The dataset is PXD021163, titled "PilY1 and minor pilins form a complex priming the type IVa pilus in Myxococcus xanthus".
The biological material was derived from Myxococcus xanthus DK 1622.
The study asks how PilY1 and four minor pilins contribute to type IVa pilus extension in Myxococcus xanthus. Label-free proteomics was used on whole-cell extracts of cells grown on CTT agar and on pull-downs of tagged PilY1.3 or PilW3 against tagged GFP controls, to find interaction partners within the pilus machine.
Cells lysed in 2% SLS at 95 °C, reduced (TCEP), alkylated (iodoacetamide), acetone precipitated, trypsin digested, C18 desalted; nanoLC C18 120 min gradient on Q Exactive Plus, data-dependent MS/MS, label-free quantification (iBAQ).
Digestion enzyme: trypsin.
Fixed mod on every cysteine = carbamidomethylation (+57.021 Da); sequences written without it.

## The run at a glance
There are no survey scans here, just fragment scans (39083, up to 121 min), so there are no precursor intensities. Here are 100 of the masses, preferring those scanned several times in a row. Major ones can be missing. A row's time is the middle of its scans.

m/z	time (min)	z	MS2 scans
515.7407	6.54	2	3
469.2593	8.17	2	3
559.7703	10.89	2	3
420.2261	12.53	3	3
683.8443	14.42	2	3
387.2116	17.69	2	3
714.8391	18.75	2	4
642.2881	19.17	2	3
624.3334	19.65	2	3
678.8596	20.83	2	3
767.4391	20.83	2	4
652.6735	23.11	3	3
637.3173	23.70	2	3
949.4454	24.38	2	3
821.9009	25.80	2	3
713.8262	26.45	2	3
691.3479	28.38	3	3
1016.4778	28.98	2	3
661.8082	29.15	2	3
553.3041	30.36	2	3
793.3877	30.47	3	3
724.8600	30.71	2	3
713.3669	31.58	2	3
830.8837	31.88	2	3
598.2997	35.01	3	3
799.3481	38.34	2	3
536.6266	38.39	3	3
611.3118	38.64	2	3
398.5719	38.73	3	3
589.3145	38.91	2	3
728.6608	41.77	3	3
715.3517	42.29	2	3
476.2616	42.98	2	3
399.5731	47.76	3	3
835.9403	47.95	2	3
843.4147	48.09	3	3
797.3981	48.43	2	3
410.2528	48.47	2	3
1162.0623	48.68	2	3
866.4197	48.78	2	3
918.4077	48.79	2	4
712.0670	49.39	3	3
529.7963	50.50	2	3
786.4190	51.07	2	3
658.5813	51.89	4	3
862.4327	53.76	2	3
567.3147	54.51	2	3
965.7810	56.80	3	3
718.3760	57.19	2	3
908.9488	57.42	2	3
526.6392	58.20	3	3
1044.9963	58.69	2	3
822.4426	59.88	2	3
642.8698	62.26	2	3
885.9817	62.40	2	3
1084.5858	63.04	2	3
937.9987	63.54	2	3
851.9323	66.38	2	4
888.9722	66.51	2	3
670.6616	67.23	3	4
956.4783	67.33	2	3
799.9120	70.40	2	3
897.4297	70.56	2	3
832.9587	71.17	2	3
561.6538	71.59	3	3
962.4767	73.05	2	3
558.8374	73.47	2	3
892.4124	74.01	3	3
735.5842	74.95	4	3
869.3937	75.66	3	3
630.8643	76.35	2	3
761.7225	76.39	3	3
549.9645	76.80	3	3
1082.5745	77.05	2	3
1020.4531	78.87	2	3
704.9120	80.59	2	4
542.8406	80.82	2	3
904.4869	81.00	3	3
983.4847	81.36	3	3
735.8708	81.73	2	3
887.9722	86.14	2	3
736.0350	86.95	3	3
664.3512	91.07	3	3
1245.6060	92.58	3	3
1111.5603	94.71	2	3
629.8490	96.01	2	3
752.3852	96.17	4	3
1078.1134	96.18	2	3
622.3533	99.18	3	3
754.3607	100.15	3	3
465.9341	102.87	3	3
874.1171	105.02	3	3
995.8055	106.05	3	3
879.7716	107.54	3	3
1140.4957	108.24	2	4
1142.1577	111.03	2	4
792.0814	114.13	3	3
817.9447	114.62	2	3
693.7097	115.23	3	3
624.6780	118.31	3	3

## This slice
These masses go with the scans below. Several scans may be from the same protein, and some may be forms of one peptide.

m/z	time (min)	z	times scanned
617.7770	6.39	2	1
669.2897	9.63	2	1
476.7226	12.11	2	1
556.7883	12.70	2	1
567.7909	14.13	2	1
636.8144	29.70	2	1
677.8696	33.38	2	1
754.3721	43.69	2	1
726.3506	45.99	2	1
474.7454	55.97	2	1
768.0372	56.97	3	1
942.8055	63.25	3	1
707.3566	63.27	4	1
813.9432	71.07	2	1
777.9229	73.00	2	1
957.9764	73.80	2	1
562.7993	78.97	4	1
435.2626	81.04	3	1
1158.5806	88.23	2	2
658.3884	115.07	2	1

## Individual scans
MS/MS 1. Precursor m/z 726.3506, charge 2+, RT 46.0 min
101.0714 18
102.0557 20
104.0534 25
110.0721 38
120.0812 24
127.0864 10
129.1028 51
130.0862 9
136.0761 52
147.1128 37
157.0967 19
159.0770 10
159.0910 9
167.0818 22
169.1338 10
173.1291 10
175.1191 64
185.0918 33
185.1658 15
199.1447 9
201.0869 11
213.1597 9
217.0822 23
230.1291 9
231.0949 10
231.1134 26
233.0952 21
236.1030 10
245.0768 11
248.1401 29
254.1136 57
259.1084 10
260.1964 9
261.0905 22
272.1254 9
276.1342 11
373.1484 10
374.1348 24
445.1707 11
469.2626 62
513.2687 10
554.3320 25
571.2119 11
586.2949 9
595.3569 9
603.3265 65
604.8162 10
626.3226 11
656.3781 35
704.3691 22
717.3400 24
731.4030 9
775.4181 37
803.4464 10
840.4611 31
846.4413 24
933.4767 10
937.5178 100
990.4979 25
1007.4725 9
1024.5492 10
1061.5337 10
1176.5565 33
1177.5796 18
Match: QFDAGSAATPPFSR (99%)
Source protein: Phenolphthiocerol/phthiocerol polyketide synthase subunit E (MXAN_4415, Q1D437)
Peak assignments: 603.33: y5; 175.12: y1; 775.42: y7; 1176.56: y12; 248.14: a2; 990.50: y10; 120.08: immonium F; 846.44: y8; 717.34: precursor-H2O 2+; 374.13: b3-NH3; 704.37: y6; 101.07: a1; 445.17: b4-NH3; 276.13: b2; 373.15: b3-H2O; 933.48: y9; 1061.53: y11; 259.11: b2-NH3; 586.29: y5-NH3

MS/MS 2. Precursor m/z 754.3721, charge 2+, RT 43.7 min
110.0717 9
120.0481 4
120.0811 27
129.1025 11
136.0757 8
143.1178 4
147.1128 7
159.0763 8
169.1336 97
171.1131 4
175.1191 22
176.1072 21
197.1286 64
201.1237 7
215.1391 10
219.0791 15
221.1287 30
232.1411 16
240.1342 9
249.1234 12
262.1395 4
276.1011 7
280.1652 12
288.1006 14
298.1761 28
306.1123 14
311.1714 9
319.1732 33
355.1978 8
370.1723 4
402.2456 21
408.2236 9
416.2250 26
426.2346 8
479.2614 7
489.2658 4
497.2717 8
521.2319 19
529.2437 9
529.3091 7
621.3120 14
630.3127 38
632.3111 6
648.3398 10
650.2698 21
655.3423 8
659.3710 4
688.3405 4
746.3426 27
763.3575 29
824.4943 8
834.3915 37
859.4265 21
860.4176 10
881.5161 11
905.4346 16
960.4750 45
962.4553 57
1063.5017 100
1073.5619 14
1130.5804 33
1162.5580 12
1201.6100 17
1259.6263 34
Match: FTPVTGAALESDGSR (99%)
Source protein: FHA domain protein (MXAN_1330, Q1DCN6)
Peak assignments: 1063.50: y11; 169.13: int PV-CO; 197.13: int PV; 962.46: y10; 630.31: y13 2+; 834.39: y8; 1259.63: y13; 319.17: y3; 221.13: a2; 763.36: y7; 298.18: int TPV; 120.08: immonium F; 175.12: y1; 650.27: y6; 521.23: y5; 905.43: y9; 621.31: y13-H2O 2+; 280.17: int TPV-H2O; 1162.56: y12; 249.12: b2; 355.20: int PVTG; 426.23: int PVTGA; 497.27: int PVTGAA; 201.12: int VT
Further peaks fit a co-eluting peptide: GTM(+15.99)AGLTLDNDAVGR [z=2] - 159.08: b2; 232.14: y2; 306.11: b3; 402.25: y4; 746.34: y7; 859.43: y8; 960.48: y9; 1073.56: y10; 1130.58: y11; 1201.61: y12

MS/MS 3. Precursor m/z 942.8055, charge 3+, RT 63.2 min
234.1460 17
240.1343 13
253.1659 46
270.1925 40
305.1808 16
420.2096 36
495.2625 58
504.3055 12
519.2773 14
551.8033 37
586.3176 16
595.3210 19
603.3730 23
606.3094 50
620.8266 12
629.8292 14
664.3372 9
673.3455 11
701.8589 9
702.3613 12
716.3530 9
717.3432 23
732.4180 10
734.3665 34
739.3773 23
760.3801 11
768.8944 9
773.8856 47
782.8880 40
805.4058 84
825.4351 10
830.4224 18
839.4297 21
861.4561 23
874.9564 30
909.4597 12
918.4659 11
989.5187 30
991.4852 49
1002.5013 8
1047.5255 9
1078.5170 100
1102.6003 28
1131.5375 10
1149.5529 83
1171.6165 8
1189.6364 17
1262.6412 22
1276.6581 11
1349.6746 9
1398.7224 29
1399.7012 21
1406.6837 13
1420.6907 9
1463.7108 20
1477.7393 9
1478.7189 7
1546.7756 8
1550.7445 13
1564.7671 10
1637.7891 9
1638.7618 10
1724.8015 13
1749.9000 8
Match: LRPHVEEQLSSSGGSLASWAQSVDASK (99%)
Source protein: WGR domain protein (MXAN_5849, Q1D037)
Peak assignments: 1078.52: y10; 805.41: y8; 1149.55: y11; 495.26: b8 2+; 606.31: y6; 991.49: y9; 773.89: b15-H2O 2+; 253.17: b2-NH3; 782.89: b15 2+; 270.19: b2; 551.80: b9 2+; 420.21: y4; 734.37: y7; 989.52: b8; 874.96: b17 2+; 1102.60: b9; 739.38: b14 2+; 603.37: b5; 861.46: b7; 717.34: y7-NH3; 1262.64: y12; 839.43: b16 2+; 1463.71: y15; 595.32: b10 2+; 830.42: b16-H2O 2+; 234.15: y2; 1189.64: b10; 305.18: y3; 586.32: b10-H2O 2+; 629.83: b11-H2O 2+; 519.28: y5; 1406.68: y14; 1550.74: y16; 1724.80: y18; 702.36: b13-H2O 2+ iso1; 504.31: b4; 909.46: b18-H2O 2+; 918.47: b18 2+; 673.35: b12-H2O 2+; 1276.66: b11; 1131.54: y11-H2O; 1564.77: b15; 732.42: b6; 701.86: b13-H2O 2+; 1637.79: y17; 716.35: y7-H2O; 1349.67: y13; 1477.74: b14; 1171.62: b10-H2O; 1546.78: b15-H2O; 1002.50: b19-H2O 2+

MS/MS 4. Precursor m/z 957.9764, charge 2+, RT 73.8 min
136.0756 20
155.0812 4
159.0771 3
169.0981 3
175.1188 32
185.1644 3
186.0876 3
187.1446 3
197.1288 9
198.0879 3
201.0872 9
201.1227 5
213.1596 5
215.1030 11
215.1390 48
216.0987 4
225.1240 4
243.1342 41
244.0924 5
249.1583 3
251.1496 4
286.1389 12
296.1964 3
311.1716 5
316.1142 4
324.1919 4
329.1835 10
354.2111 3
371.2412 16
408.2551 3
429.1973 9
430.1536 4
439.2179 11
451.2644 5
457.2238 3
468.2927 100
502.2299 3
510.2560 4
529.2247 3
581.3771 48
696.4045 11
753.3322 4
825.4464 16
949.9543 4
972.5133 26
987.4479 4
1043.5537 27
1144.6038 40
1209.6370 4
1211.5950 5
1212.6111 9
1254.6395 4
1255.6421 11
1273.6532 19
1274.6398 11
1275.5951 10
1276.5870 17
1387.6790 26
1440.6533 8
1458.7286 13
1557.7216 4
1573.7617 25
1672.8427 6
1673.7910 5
Match: ELVDANETAFEDLPPVR (99%)
Source protein: Response regulator/adenylate cyclase (MXAN_7396, Q1CVS0)
Peak assignments: 468.29: y4; 581.38: y5; 215.14: a2; 243.13: b2; 1144.60: y10; 175.12: y1; 1043.55: y9; 1387.68: y12; 972.51: y8; 1573.76: y14; 1273.65: y11; 371.24: y3; 825.45: y7; 1458.73: y13; 286.14: int VDA; 696.40: y6; 439.22: b4-H2O; 215.10: int VD; 1255.64: y11-H2O; 197.13: int PV; 451.26: y4-NH3; 244.09: int NE; 213.16: int LV; 225.12: b2-H2O; 753.33: b7-H2O; 216.10: int NE-CO; 510.26: b5-H2O; 324.19: b3-H2O; 354.21: y3-NH3; 185.16: int LV-CO; 457.22: b4; 186.09: int AN

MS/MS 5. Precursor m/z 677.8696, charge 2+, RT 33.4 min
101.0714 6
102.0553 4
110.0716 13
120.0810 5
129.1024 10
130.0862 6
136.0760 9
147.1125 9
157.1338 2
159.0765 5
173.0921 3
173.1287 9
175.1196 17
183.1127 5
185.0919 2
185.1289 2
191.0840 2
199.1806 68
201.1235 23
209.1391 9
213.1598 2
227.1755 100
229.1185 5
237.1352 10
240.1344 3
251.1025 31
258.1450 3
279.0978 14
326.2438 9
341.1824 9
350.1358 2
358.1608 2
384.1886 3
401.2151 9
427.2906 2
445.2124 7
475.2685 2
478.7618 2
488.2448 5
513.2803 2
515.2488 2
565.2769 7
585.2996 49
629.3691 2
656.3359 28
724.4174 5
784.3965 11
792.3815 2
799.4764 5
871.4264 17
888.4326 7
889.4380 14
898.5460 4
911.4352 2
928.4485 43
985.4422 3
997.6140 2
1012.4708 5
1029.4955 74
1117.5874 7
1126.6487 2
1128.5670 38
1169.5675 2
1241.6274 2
Match: LLVTGSQAPSPER (99%)
Source protein: Phenolphthiocerol/phthiocerol polyketide synthase subunit E (MXAN_4415, Q1D437)
Peak assignments: 227.18: b2; 1029.50: y10; 199.18: a2; 585.30: y5; 928.45: y9; 1128.57: y11; 656.34: y6; 201.12: int VT; 871.43: y8; 175.12: y1; 784.40: y7; 326.24: b3; 401.22: y3; 173.13: int VT-CO; 101.07: immonium Q; 183.11: int VT-H2O; 488.24: y4; 159.08: int TG; 1012.47: y10-NH3; 102.06: immonium E; 384.19: y3-NH3; 240.13: int VTG-H2O; 258.15: int VTG; 427.29: b4; 213.16: int LV; 185.09: int PS; 515.25: y10 2+

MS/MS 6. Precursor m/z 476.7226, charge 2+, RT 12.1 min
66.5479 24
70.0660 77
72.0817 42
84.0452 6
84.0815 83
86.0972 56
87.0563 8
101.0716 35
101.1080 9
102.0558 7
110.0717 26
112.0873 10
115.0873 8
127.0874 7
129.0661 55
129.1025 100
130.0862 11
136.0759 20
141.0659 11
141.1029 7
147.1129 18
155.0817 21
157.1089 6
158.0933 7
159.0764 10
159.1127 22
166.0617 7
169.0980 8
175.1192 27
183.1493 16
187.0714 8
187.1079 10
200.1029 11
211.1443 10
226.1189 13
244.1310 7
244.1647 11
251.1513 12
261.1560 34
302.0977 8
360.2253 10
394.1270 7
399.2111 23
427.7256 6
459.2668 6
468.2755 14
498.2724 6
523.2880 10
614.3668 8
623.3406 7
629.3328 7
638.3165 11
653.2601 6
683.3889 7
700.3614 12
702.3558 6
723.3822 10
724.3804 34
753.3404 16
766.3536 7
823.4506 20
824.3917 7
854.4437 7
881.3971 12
Match: AGADDYVNK (99%)
Source protein: Response regulator/adenylate cyclase (MXAN_7396, Q1CVS0)
Peak assignments: 129.10: y1-H2O; 84.08: immonium K-NH3; 129.07: b2; 72.08: immonium V; 101.07: a2; 261.16: y2; 136.08: immonium Y; 147.11: y1; 753.34: y6; 881.40: y8; 130.09: y1-NH3; 638.32: y5; 200.10: b3; 360.23: y3; 523.29: y4; 101.11: immonium K; 302.10: int ADD; 87.06: immonium N; 394.13: int DDY; 244.13: y2-NH3

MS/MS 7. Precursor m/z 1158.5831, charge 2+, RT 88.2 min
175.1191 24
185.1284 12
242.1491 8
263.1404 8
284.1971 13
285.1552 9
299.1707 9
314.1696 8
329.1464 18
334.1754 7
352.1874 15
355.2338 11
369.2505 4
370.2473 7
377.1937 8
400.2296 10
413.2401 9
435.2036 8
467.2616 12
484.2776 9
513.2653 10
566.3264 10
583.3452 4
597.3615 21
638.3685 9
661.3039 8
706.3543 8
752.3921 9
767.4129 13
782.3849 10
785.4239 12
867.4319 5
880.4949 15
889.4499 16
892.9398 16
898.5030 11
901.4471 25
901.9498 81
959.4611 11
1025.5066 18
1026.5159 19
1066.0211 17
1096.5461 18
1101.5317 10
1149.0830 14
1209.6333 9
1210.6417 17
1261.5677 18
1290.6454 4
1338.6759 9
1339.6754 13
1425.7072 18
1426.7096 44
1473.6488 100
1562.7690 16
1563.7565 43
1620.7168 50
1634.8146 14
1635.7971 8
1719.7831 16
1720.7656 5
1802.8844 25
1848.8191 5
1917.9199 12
Match: ALGGVDPAAHSELAGTFTALMER selected as M+2 (99%)
Source protein: WGR domain protein (MXAN_5849, Q1D037)
Peak assignments: 901.95: y17 2+ iso1; 1426.71: y13 iso1; 901.45: y17 2+; 175.12: y1; 1026.52: y9 iso1; 329.15: int GGVD; 1025.51: y9; 1425.71: y13; 1096.55: y10; 1210.64: y11 iso1; 892.94: y17-NH3 2+; 889.45: b10; 1562.77: y14; 1339.68: y12 iso1; 185.13: b2; 513.27: b6; 1338.68: y12; 299.17: b4; 1209.63: y11; 752.39: b9; 377.19: int PAAH; 435.20: y3; 242.15: b3; 314.17: int ELA; 867.43: y7

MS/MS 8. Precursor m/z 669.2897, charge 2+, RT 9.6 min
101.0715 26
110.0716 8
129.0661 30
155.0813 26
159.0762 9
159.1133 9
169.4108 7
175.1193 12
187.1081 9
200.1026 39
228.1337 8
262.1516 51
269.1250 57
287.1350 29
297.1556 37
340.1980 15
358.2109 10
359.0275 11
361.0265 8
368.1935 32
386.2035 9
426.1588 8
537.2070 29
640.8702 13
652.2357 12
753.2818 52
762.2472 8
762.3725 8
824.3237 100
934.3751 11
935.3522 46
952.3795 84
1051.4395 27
Match: GAASVQATDCDSR (99%)
Source protein: Methyltransferase (MXAN_4925, Q1D2P2)
Peak assignments: 824.32: y7; 952.38: y8; 269.13: b4-H2O; 753.28: y6; 262.15: y2; 935.35: y8-NH3; 200.10: b3; 368.19: b5-H2O; 129.07: b2; 537.21: y4; 287.14: b4; 1051.44: y9; 101.07: a2; 652.24: y5; 175.12: y1; 934.38: y8-H2O; 358.21: a5; 187.11: int SV; 386.20: b5; 159.08: int AS; 159.11: int SV-CO; 228.13: int VQ

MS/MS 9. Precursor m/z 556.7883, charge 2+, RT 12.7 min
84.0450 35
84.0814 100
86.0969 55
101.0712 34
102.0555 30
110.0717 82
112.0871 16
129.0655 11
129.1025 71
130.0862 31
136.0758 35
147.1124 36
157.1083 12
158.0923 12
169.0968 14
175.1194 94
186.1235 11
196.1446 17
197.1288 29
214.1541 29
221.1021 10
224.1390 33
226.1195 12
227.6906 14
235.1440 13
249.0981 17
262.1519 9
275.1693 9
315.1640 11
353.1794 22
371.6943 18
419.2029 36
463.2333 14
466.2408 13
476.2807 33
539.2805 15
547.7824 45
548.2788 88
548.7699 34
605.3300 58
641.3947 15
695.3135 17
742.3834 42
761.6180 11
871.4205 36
Match: QLEHETLSR (99%)
Source protein: Methyltransferase (MXAN_4925, Q1D2P2)
Peak assignments: 175.12: y1; 548.28: precursor-NH3 2+; 110.07: immonium H; 605.33: y5; 86.10: immonium L/I; 547.78: precursor-H2O 2+; 742.38: y6; 871.42: y7; 84.05: immonium E-H2O; 101.07: a1; 224.14: b2-H2O; 476.28: y4; 102.06: immonium E; 214.15: a2; 353.18: b3-H2O; 371.69: y6 2+; 112.09: immonium R-NH3; 158.09: y1-NH3; 157.11: y1-H2O; 262.15: y2

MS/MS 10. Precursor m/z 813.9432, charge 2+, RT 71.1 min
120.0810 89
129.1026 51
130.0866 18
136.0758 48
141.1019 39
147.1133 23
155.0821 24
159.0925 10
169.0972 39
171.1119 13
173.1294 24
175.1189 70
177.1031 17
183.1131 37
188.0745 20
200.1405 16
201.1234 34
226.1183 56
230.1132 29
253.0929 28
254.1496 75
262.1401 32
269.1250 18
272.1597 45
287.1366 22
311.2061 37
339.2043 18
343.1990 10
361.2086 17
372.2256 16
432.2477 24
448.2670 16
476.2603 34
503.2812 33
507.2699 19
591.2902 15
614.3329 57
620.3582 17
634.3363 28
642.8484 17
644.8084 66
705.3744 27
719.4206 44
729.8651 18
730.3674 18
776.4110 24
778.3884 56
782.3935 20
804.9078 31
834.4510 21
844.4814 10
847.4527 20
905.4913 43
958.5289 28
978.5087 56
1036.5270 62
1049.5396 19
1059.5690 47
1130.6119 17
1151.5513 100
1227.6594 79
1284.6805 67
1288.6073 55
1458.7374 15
Match: LSAAGPATNDLLAAVDK (99%)
Source protein: FHA domain protein (MXAN_1330, Q1DCN6)
Peak assignments: 1227.66: y12; 254.15: b3-H2O; 1284.68: y13; 614.33: y12 2+; 226.12: int AGP; 129.10: y1-H2O; 1059.57: y10; 272.16: b3; 183.11: b2-H2O; 201.12: b2; 503.28: y5; 262.14: y2; 230.11: int SAA; 634.34: y13-NH3 2+; 958.53: y9; 705.37: y15-NH3 2+; 173.13: a2; 432.25: y4; 147.11: y1; 287.14: int ATN; 130.09: y1-NH3; 269.13: int ATN-H2O; 361.21: y3; 1130.61: y11; 642.85: y13 2+; 343.20: b4; 844.48: y8

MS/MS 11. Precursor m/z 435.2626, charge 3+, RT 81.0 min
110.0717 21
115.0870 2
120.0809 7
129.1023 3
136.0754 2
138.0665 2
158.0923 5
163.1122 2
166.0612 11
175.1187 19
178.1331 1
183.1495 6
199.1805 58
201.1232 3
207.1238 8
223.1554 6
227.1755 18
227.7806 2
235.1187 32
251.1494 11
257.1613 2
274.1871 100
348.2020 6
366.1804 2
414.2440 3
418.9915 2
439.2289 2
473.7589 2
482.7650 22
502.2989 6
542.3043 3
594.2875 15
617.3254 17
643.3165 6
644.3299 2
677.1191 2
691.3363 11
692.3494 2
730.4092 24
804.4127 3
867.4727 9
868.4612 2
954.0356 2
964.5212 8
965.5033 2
Match: LLLPHLDLDVR (99%)
Source protein: Phenolphthiocerol/phthiocerol polyketide synthase subunit E (MXAN_4415, Q1D437)
Peak assignments: 274.19: y2; 199.18: a2; 235.12: int PH; 730.41: y6; 482.77: y8 2+; 110.07: immonium H; 175.12: y1; 227.18: b2; 617.33: y5; 691.34: int PHLDLD; 251.15: int HL; 867.47: y7; 964.52: y8; 207.12: int PH-CO; 223.16: int HL-CO; 502.30: y4; 348.20: int LPH; 158.09: y1-NH3; 257.16: y2-NH3; 473.76: y8-H2O 2+; 366.18: int HLD

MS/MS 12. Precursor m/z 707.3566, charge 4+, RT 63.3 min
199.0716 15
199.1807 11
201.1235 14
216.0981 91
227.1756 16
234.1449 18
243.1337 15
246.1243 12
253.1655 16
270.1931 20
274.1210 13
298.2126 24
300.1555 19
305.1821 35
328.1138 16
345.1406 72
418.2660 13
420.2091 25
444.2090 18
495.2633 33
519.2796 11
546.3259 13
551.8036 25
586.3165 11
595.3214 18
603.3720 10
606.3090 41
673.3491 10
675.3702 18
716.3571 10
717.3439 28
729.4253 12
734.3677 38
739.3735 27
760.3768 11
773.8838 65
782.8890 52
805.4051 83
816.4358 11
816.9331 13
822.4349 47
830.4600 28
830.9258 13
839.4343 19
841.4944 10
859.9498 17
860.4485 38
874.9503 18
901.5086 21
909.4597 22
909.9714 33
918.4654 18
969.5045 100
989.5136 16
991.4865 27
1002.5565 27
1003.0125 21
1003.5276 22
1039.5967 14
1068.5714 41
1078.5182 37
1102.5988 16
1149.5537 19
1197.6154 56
Same neutral mass as scan 3, in a different charge state and at about the same time. The peaks in common include that scan's y4, y5, y6, y7, y8, y9, y10 and y11.
Match: LRPHVEEQLSSSGGSLASWAQSVDASK (99%)
Source protein: WGR domain protein (MXAN_5849, Q1D037)
Peak assignments: 805.41: y8; 773.88: b15-H2O 2+; 782.89: b15 2+; 606.31: y6; 734.37: y7; 1078.52: y10; 305.18: y3; 495.26: b8 2+; 717.34: y7-NH3; 739.37: b14 2+; 991.49: y9; 420.21: y4; 551.80: b9 2+; 909.46: b18-H2O 2+; 270.19: b2; 1149.55: y11; 839.43: b16 2+; 874.95: b17 2+; 234.14: y2; 918.47: b18 2+; 595.32: b10 2+; 253.17: b2-NH3; 1102.60: b9; 989.51: b8; 201.12: int LS; 274.12: int SW; 830.93: b16-NH3 2+; 246.12: int SW-CO; 519.28: y5; 586.32: b10-H2O 2+; 603.37: b5; 673.35: b12-H2O 2+; 716.36: y7-H2O
Further peaks fit a co-eluting peptide: SQEVFFEQLGTK [z=2] - 216.10: b2; 345.14: b3; 418.27: y4; 444.21: b4; 546.33: y5; 675.37: y6; 822.43: y7; 969.50: y8; 1068.57: y9; 1197.62: y10

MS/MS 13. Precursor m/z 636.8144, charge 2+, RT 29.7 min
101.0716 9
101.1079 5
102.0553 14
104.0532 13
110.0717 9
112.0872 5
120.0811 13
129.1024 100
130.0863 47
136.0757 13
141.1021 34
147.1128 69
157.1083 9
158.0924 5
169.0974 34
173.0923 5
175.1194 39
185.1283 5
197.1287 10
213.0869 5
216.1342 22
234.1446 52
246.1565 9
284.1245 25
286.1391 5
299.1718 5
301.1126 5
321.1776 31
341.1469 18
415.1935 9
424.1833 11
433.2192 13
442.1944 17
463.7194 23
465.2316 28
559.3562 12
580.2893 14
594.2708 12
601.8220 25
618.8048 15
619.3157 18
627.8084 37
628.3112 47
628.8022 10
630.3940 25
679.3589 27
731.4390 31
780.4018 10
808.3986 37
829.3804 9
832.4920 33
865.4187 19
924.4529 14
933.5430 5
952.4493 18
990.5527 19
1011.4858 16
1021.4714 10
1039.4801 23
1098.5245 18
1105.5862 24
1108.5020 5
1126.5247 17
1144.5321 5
Match: RFEFVEGSSSK (99%)
Source protein: WGR domain protein (MXAN_5849, Q1D037)
Peak assignments: 129.10: y1-H2O; 147.11: y1; 234.14: y2; 628.31: precursor-NH3 2+; 130.09: y1-NH3; 627.81: precursor-H2O 2+; 808.40: b6; 321.18: y3; 465.23: y5; 679.36: b5; 1039.48: b9; 216.13: y2-H2O; 865.42: b7; 1098.52: y10-H2O; 952.45: b8; 1126.52: b10; 1011.49: a9; 924.45: a8; 580.29: b4; 102.06: immonium E; 433.22: b3; 120.08: immonium F; 594.27: y6; 424.18: int FEF; 1021.47: b9-H2O; 780.40: a6; 101.11: immonium K; 1108.50: b10-H2O; 112.09: immonium R-NH3; 286.14: int VEG

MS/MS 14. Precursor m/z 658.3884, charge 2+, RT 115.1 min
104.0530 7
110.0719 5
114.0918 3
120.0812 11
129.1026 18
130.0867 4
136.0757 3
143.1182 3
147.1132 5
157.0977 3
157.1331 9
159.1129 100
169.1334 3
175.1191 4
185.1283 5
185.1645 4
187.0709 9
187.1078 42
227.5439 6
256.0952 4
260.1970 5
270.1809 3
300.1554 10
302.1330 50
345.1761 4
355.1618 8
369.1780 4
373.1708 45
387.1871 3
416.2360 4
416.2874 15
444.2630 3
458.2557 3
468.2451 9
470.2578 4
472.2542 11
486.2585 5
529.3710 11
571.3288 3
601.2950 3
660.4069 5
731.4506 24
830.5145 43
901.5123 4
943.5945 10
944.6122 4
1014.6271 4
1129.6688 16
Match: SVDAIVAMLGVLK (99%)
Source protein: Phenolphthiocerol/phthiocerol polyketide synthase subunit E (MXAN_4415, Q1D437)
Peak assignments: 159.11: a2; 302.13: b3; 373.17: b4; 830.51: y8; 187.11: b2; 731.45: y7; 129.10: y1-H2O; 1129.67: y11; 416.29: y4; 529.37: y5; 300.16: int DAI; 943.59: y9; 468.25: b5-H2O; 157.13: int AI-CO; 187.07: int DA; 355.16: b4-H2O; 104.05: immonium M; 660.41: y6; 185.13: int AI; 147.11: y1; 486.26: b5; 260.20: y2; 345.18: a4; 130.09: y1-NH3; 1014.63: y10; 270.18: int LGV; 157.10: int GV

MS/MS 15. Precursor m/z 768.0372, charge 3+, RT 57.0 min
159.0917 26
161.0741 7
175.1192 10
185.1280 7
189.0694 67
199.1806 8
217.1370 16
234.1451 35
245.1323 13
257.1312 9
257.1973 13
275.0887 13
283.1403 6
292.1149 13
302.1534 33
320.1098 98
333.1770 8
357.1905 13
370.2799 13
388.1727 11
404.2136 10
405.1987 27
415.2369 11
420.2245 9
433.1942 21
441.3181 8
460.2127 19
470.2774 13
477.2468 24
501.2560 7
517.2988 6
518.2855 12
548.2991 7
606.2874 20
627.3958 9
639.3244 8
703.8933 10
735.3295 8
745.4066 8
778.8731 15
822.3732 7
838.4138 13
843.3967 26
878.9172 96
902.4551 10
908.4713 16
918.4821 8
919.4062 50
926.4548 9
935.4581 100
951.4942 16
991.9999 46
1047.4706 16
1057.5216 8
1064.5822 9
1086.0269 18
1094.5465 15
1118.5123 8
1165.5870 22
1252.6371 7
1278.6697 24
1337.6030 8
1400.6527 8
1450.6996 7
Match: MGMLLAERPGQAGAPSEEGWSK (99%)
Source protein: WGR domain protein (MXAN_5849, Q1D037)
Peak assignments: 935.46: y18 2+; 320.11: b3; 878.92: y17 2+; 189.07: b2; 919.41: y8; 992.00: y19 2+; 234.15: y2; 302.15: int GML; 405.20: a4; 843.40: y16 2+; 159.09: immonium W; 477.25: y4; 433.19: b4; 606.29: y5; 460.21: y8 2+; 1086.03: y21 2+; 1047.47: y10; 217.14: int ML-CO; 778.87: y15 2+; 245.13: int ML; 357.19: int AER; 292.11: a3; 415.24: int GMLL; 902.46: b8; 926.45: y18-H2O 2+; 420.22: y3; 1400.65: y14; 1057.52: y20 2+; 1118.51: y11; 735.33: y6; 161.07: a2; 185.13: int LA; 283.14: int PGQ

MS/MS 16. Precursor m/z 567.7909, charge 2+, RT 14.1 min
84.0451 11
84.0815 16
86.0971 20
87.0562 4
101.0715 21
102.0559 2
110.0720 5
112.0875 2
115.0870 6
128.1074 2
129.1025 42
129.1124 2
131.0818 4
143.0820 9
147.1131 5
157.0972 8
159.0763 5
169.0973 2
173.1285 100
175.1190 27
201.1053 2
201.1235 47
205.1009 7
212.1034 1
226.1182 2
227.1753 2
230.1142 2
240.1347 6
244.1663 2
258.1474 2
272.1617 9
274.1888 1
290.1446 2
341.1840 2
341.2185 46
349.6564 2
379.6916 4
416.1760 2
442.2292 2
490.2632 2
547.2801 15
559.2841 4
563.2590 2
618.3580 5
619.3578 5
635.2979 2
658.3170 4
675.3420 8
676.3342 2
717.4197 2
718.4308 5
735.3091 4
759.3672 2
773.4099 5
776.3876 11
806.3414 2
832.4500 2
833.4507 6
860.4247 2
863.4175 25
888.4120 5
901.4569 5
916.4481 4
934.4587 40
Match: SIASTQGTVDR (99%)
Source protein: FHA domain protein (MXAN_1330, Q1DCN6)
Peak assignments: 173.13: a2; 201.12: b2; 934.46: y9; 175.12: y1; 863.42: y8; 101.07: immonium Q; 86.10: immonium L/I; 547.28: y5; 84.05: immonium Q-NH3; 776.39: y7; 272.16: b3; 675.34: y6; 159.08: int AS; 379.69: y7-H2O 2+; 658.32: y6-NH3; 559.28: precursor-NH3 2+; 131.08: int AS-CO; 916.45: y9-H2O; 442.23: b5-H2O; 230.11: int TQ; 244.17: a3; 112.09: immonium R-NH3; 759.37: y7-NH3; 129.11: immonium R; 290.14: y2; 341.18: b4-H2O; 490.26: y4; 212.10: int TQ-H2O

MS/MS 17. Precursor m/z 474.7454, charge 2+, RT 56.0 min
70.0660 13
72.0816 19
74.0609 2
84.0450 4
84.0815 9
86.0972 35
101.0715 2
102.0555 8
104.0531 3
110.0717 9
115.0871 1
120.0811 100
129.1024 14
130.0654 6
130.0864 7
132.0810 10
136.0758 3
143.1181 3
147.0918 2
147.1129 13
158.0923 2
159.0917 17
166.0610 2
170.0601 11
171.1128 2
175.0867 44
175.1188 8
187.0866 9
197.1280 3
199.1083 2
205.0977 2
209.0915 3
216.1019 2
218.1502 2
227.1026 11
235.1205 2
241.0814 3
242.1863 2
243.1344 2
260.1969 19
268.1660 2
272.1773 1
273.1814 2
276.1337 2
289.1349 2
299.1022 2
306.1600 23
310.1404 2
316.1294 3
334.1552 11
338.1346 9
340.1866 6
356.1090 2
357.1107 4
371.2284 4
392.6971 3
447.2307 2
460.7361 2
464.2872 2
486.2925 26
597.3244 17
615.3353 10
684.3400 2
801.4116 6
Match: FWEPELK (99%)
Source protein: WGR domain protein (MXAN_5849, Q1D037)
Peak assignments: 120.08: immonium F; 86.10: immonium L/I; 486.29: y4; 306.16: a2; 260.20: y2; 159.09: immonium W; 597.32: y5-H2O; 129.10: y1-H2O; 70.07: immonium P; 147.11: y1; 227.10: int EP; 334.16: b2; 615.34: y5; 84.08: immonium K-NH3; 102.06: immonium E; 130.09: y1-NH3; 340.19: int PEL; 801.41: y6; 84.05: immonium E-H2O; 371.23: y3-H2O; 316.13: int WE; 209.09: int EP-H2O; 392.70: y6-NH3 2+; 199.11: int EP-CO; 242.19: y2-H2O; 243.13: int EL

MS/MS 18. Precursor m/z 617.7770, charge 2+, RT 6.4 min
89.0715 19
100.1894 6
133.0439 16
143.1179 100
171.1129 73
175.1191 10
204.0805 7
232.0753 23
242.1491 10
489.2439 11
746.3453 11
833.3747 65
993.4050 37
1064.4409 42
Match: AVACSQENAER (99%)
Source protein: Methyltransferase (MXAN_4925, Q1D2P2)
Peak assignments: 143.12: a2; 171.11: b2; 833.37: y7; 1064.44: y9; 993.41: y8; 232.08: int AC; 133.04: immonium C(cam); 746.35: y6; 489.24: y4; 242.15: b3; 175.12: y1; 204.08: int AC-CO

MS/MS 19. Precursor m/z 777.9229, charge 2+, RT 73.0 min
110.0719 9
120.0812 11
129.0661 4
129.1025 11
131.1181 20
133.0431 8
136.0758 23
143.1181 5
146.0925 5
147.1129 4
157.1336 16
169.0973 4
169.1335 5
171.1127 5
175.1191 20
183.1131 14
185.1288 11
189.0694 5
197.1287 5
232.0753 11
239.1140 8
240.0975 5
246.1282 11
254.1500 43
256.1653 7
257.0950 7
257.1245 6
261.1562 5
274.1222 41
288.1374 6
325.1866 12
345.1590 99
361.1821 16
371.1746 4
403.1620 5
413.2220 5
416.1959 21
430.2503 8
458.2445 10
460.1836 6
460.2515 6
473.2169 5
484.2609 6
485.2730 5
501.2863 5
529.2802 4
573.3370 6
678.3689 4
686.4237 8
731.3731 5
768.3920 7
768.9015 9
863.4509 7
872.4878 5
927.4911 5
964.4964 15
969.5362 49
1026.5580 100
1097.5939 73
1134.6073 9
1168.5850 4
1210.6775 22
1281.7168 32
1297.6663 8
Match: LCALAGPGEILVGER (99%)
Source protein: Response regulator/adenylate cyclase (MXAN_7396, Q1CVS0)
Peak assignments: 1026.56: y10; 345.16: b3; 1097.59: y11; 969.54: y9; 274.12: b2; 1281.72: y13; 1210.68: y12; 416.20: int CALA; 175.12: y1; 157.13: int AL-CO; 361.18: y3; 964.50: b10-H2O; 185.13: int AL; 232.08: int CA; 246.13: a2; 458.24: b4; 686.42: y6; 133.04: immonium C(cam); 430.25: a4; 256.17: int ALA; 573.34: y5; 460.25: y4; 501.29: a5; 485.27: y9 2+; 872.49: y8; 129.07: int AG; 529.28: b5

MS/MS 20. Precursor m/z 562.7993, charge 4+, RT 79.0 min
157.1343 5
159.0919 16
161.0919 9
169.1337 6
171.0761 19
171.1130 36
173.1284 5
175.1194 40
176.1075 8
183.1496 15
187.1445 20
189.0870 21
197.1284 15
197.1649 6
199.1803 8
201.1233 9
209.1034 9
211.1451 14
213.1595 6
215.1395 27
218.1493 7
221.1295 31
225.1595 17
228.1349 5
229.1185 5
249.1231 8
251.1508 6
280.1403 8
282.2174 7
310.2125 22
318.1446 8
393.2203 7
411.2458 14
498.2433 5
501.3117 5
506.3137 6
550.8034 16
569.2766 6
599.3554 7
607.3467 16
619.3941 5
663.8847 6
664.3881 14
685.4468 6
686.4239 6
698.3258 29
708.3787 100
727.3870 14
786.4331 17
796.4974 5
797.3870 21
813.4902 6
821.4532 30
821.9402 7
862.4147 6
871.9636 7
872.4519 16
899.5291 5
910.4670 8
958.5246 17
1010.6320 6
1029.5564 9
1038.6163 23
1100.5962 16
Match: GISTFTDAELLAAHLPAEHVR (99%)
Source protein: Phenolphthiocerol/phthiocerol polyketide synthase subunit E (MXAN_4415, Q1D437)
Peak assignments: 708.38: y6; 175.12: y1; 171.11: b2; 821.45: y7; 958.52: y8; 607.35: y11 2+; 550.80: y10 2+; 1100.60: y10; 411.25: y3; 1029.56: y9; 280.14: int AAH; 910.47: b18-H2O 2+; 871.96: y16 2+; 663.88: y12 2+

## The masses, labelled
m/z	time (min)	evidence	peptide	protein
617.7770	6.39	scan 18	AVACSQENAER	Methyltransferase (Q1D2P2)
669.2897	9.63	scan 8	GAASVQATDCDSR	Methyltransferase (Q1D2P2)
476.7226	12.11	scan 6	AGADDYVNK	Response regulator/adenylate cyclase (Q1CVS0)
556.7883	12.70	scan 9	QLEHETLSR	Methyltransferase (Q1D2P2)
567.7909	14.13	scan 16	SIASTQGTVDR	FHA domain protein (Q1DCN6)
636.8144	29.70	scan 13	RFEFVEGSSSK	WGR domain protein (Q1D037)
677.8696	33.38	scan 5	LLVTGSQAPSPER	Phenolphthiocerol/phthiocerol polyketide synthase subunit E (Q1D437)
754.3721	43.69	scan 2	FTPVTGAALESDGSR	FHA domain protein (Q1DCN6)
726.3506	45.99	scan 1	QFDAGSAATPPFSR	Phenolphthiocerol/phthiocerol polyketide synthase subunit E (Q1D437)
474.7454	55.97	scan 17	FWEPELK	WGR domain protein (Q1D037)
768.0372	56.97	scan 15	MGMLLAERPGQAGAPSEEGWSK	WGR domain protein (Q1D037)
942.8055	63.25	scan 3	LRPHVEEQLSSSGGSLASWAQSVDASK	WGR domain protein (Q1D037)
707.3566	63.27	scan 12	LRPHVEEQLSSSGGSLASWAQSVDASK	WGR domain protein (Q1D037)
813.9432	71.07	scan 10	LSAAGPATNDLLAAVDK	FHA domain protein (Q1DCN6)
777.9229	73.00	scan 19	LCALAGPGEILVGER	Response regulator/adenylate cyclase (Q1CVS0)
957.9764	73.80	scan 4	ELVDANETAFEDLPPVR	Response regulator/adenylate cyclase (Q1CVS0)
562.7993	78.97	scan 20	GISTFTDAELLAAHLPAEHVR	Phenolphthiocerol/phthiocerol polyketide synthase subunit E (Q1D437)
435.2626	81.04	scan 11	LLLPHLDLDVR	Phenolphthiocerol/phthiocerol polyketide synthase subunit E (Q1D437)
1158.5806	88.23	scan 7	ALGGVDPAAHSELAGTFTALMER selected as M+2	WGR domain protein (Q1D037)
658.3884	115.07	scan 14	SVDAIVAMLGVLK	Phenolphthiocerol/phthiocerol polyketide synthase subunit E (Q1D437)

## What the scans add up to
- Scans 1, 5, 11, 14 and 20: 5 peptides of Phenolphthiocerol/phthiocerol polyketide synthase subunit E (MXAN_4415, Q1D437). These scans cover residues 40-60, 565-575, 1526-1538, 1731-1743 and 2129-2142 of its 2502 residues.
- Scans 2, 10 and 16: 3 peptides of FHA domain protein (MXAN_1330, Q1DCN6). These scans cover residues 380-394, 546-562 and 646-656 of its 749 residues.
- Scans 3, 7, 12, 13, 15 and 17: 5 peptides of WGR domain protein (MXAN_5849, Q1D037). These scans cover residues 3-20, 138-160, 223-244 and 249-275 of its 288 residues.
- Scans 4, 6 and 19: 3 peptides of Response regulator/adenylate cyclase (MXAN_7396, Q1CVS0). These scans cover residues 246-254, 450-464 and 467-483 of its 497 residues.
- Scans 8, 9 and 18: 3 peptides of Methyltransferase (MXAN_4925, Q1D2P2). These scans cover residues 106-114 and 226-249 of its 385 residues.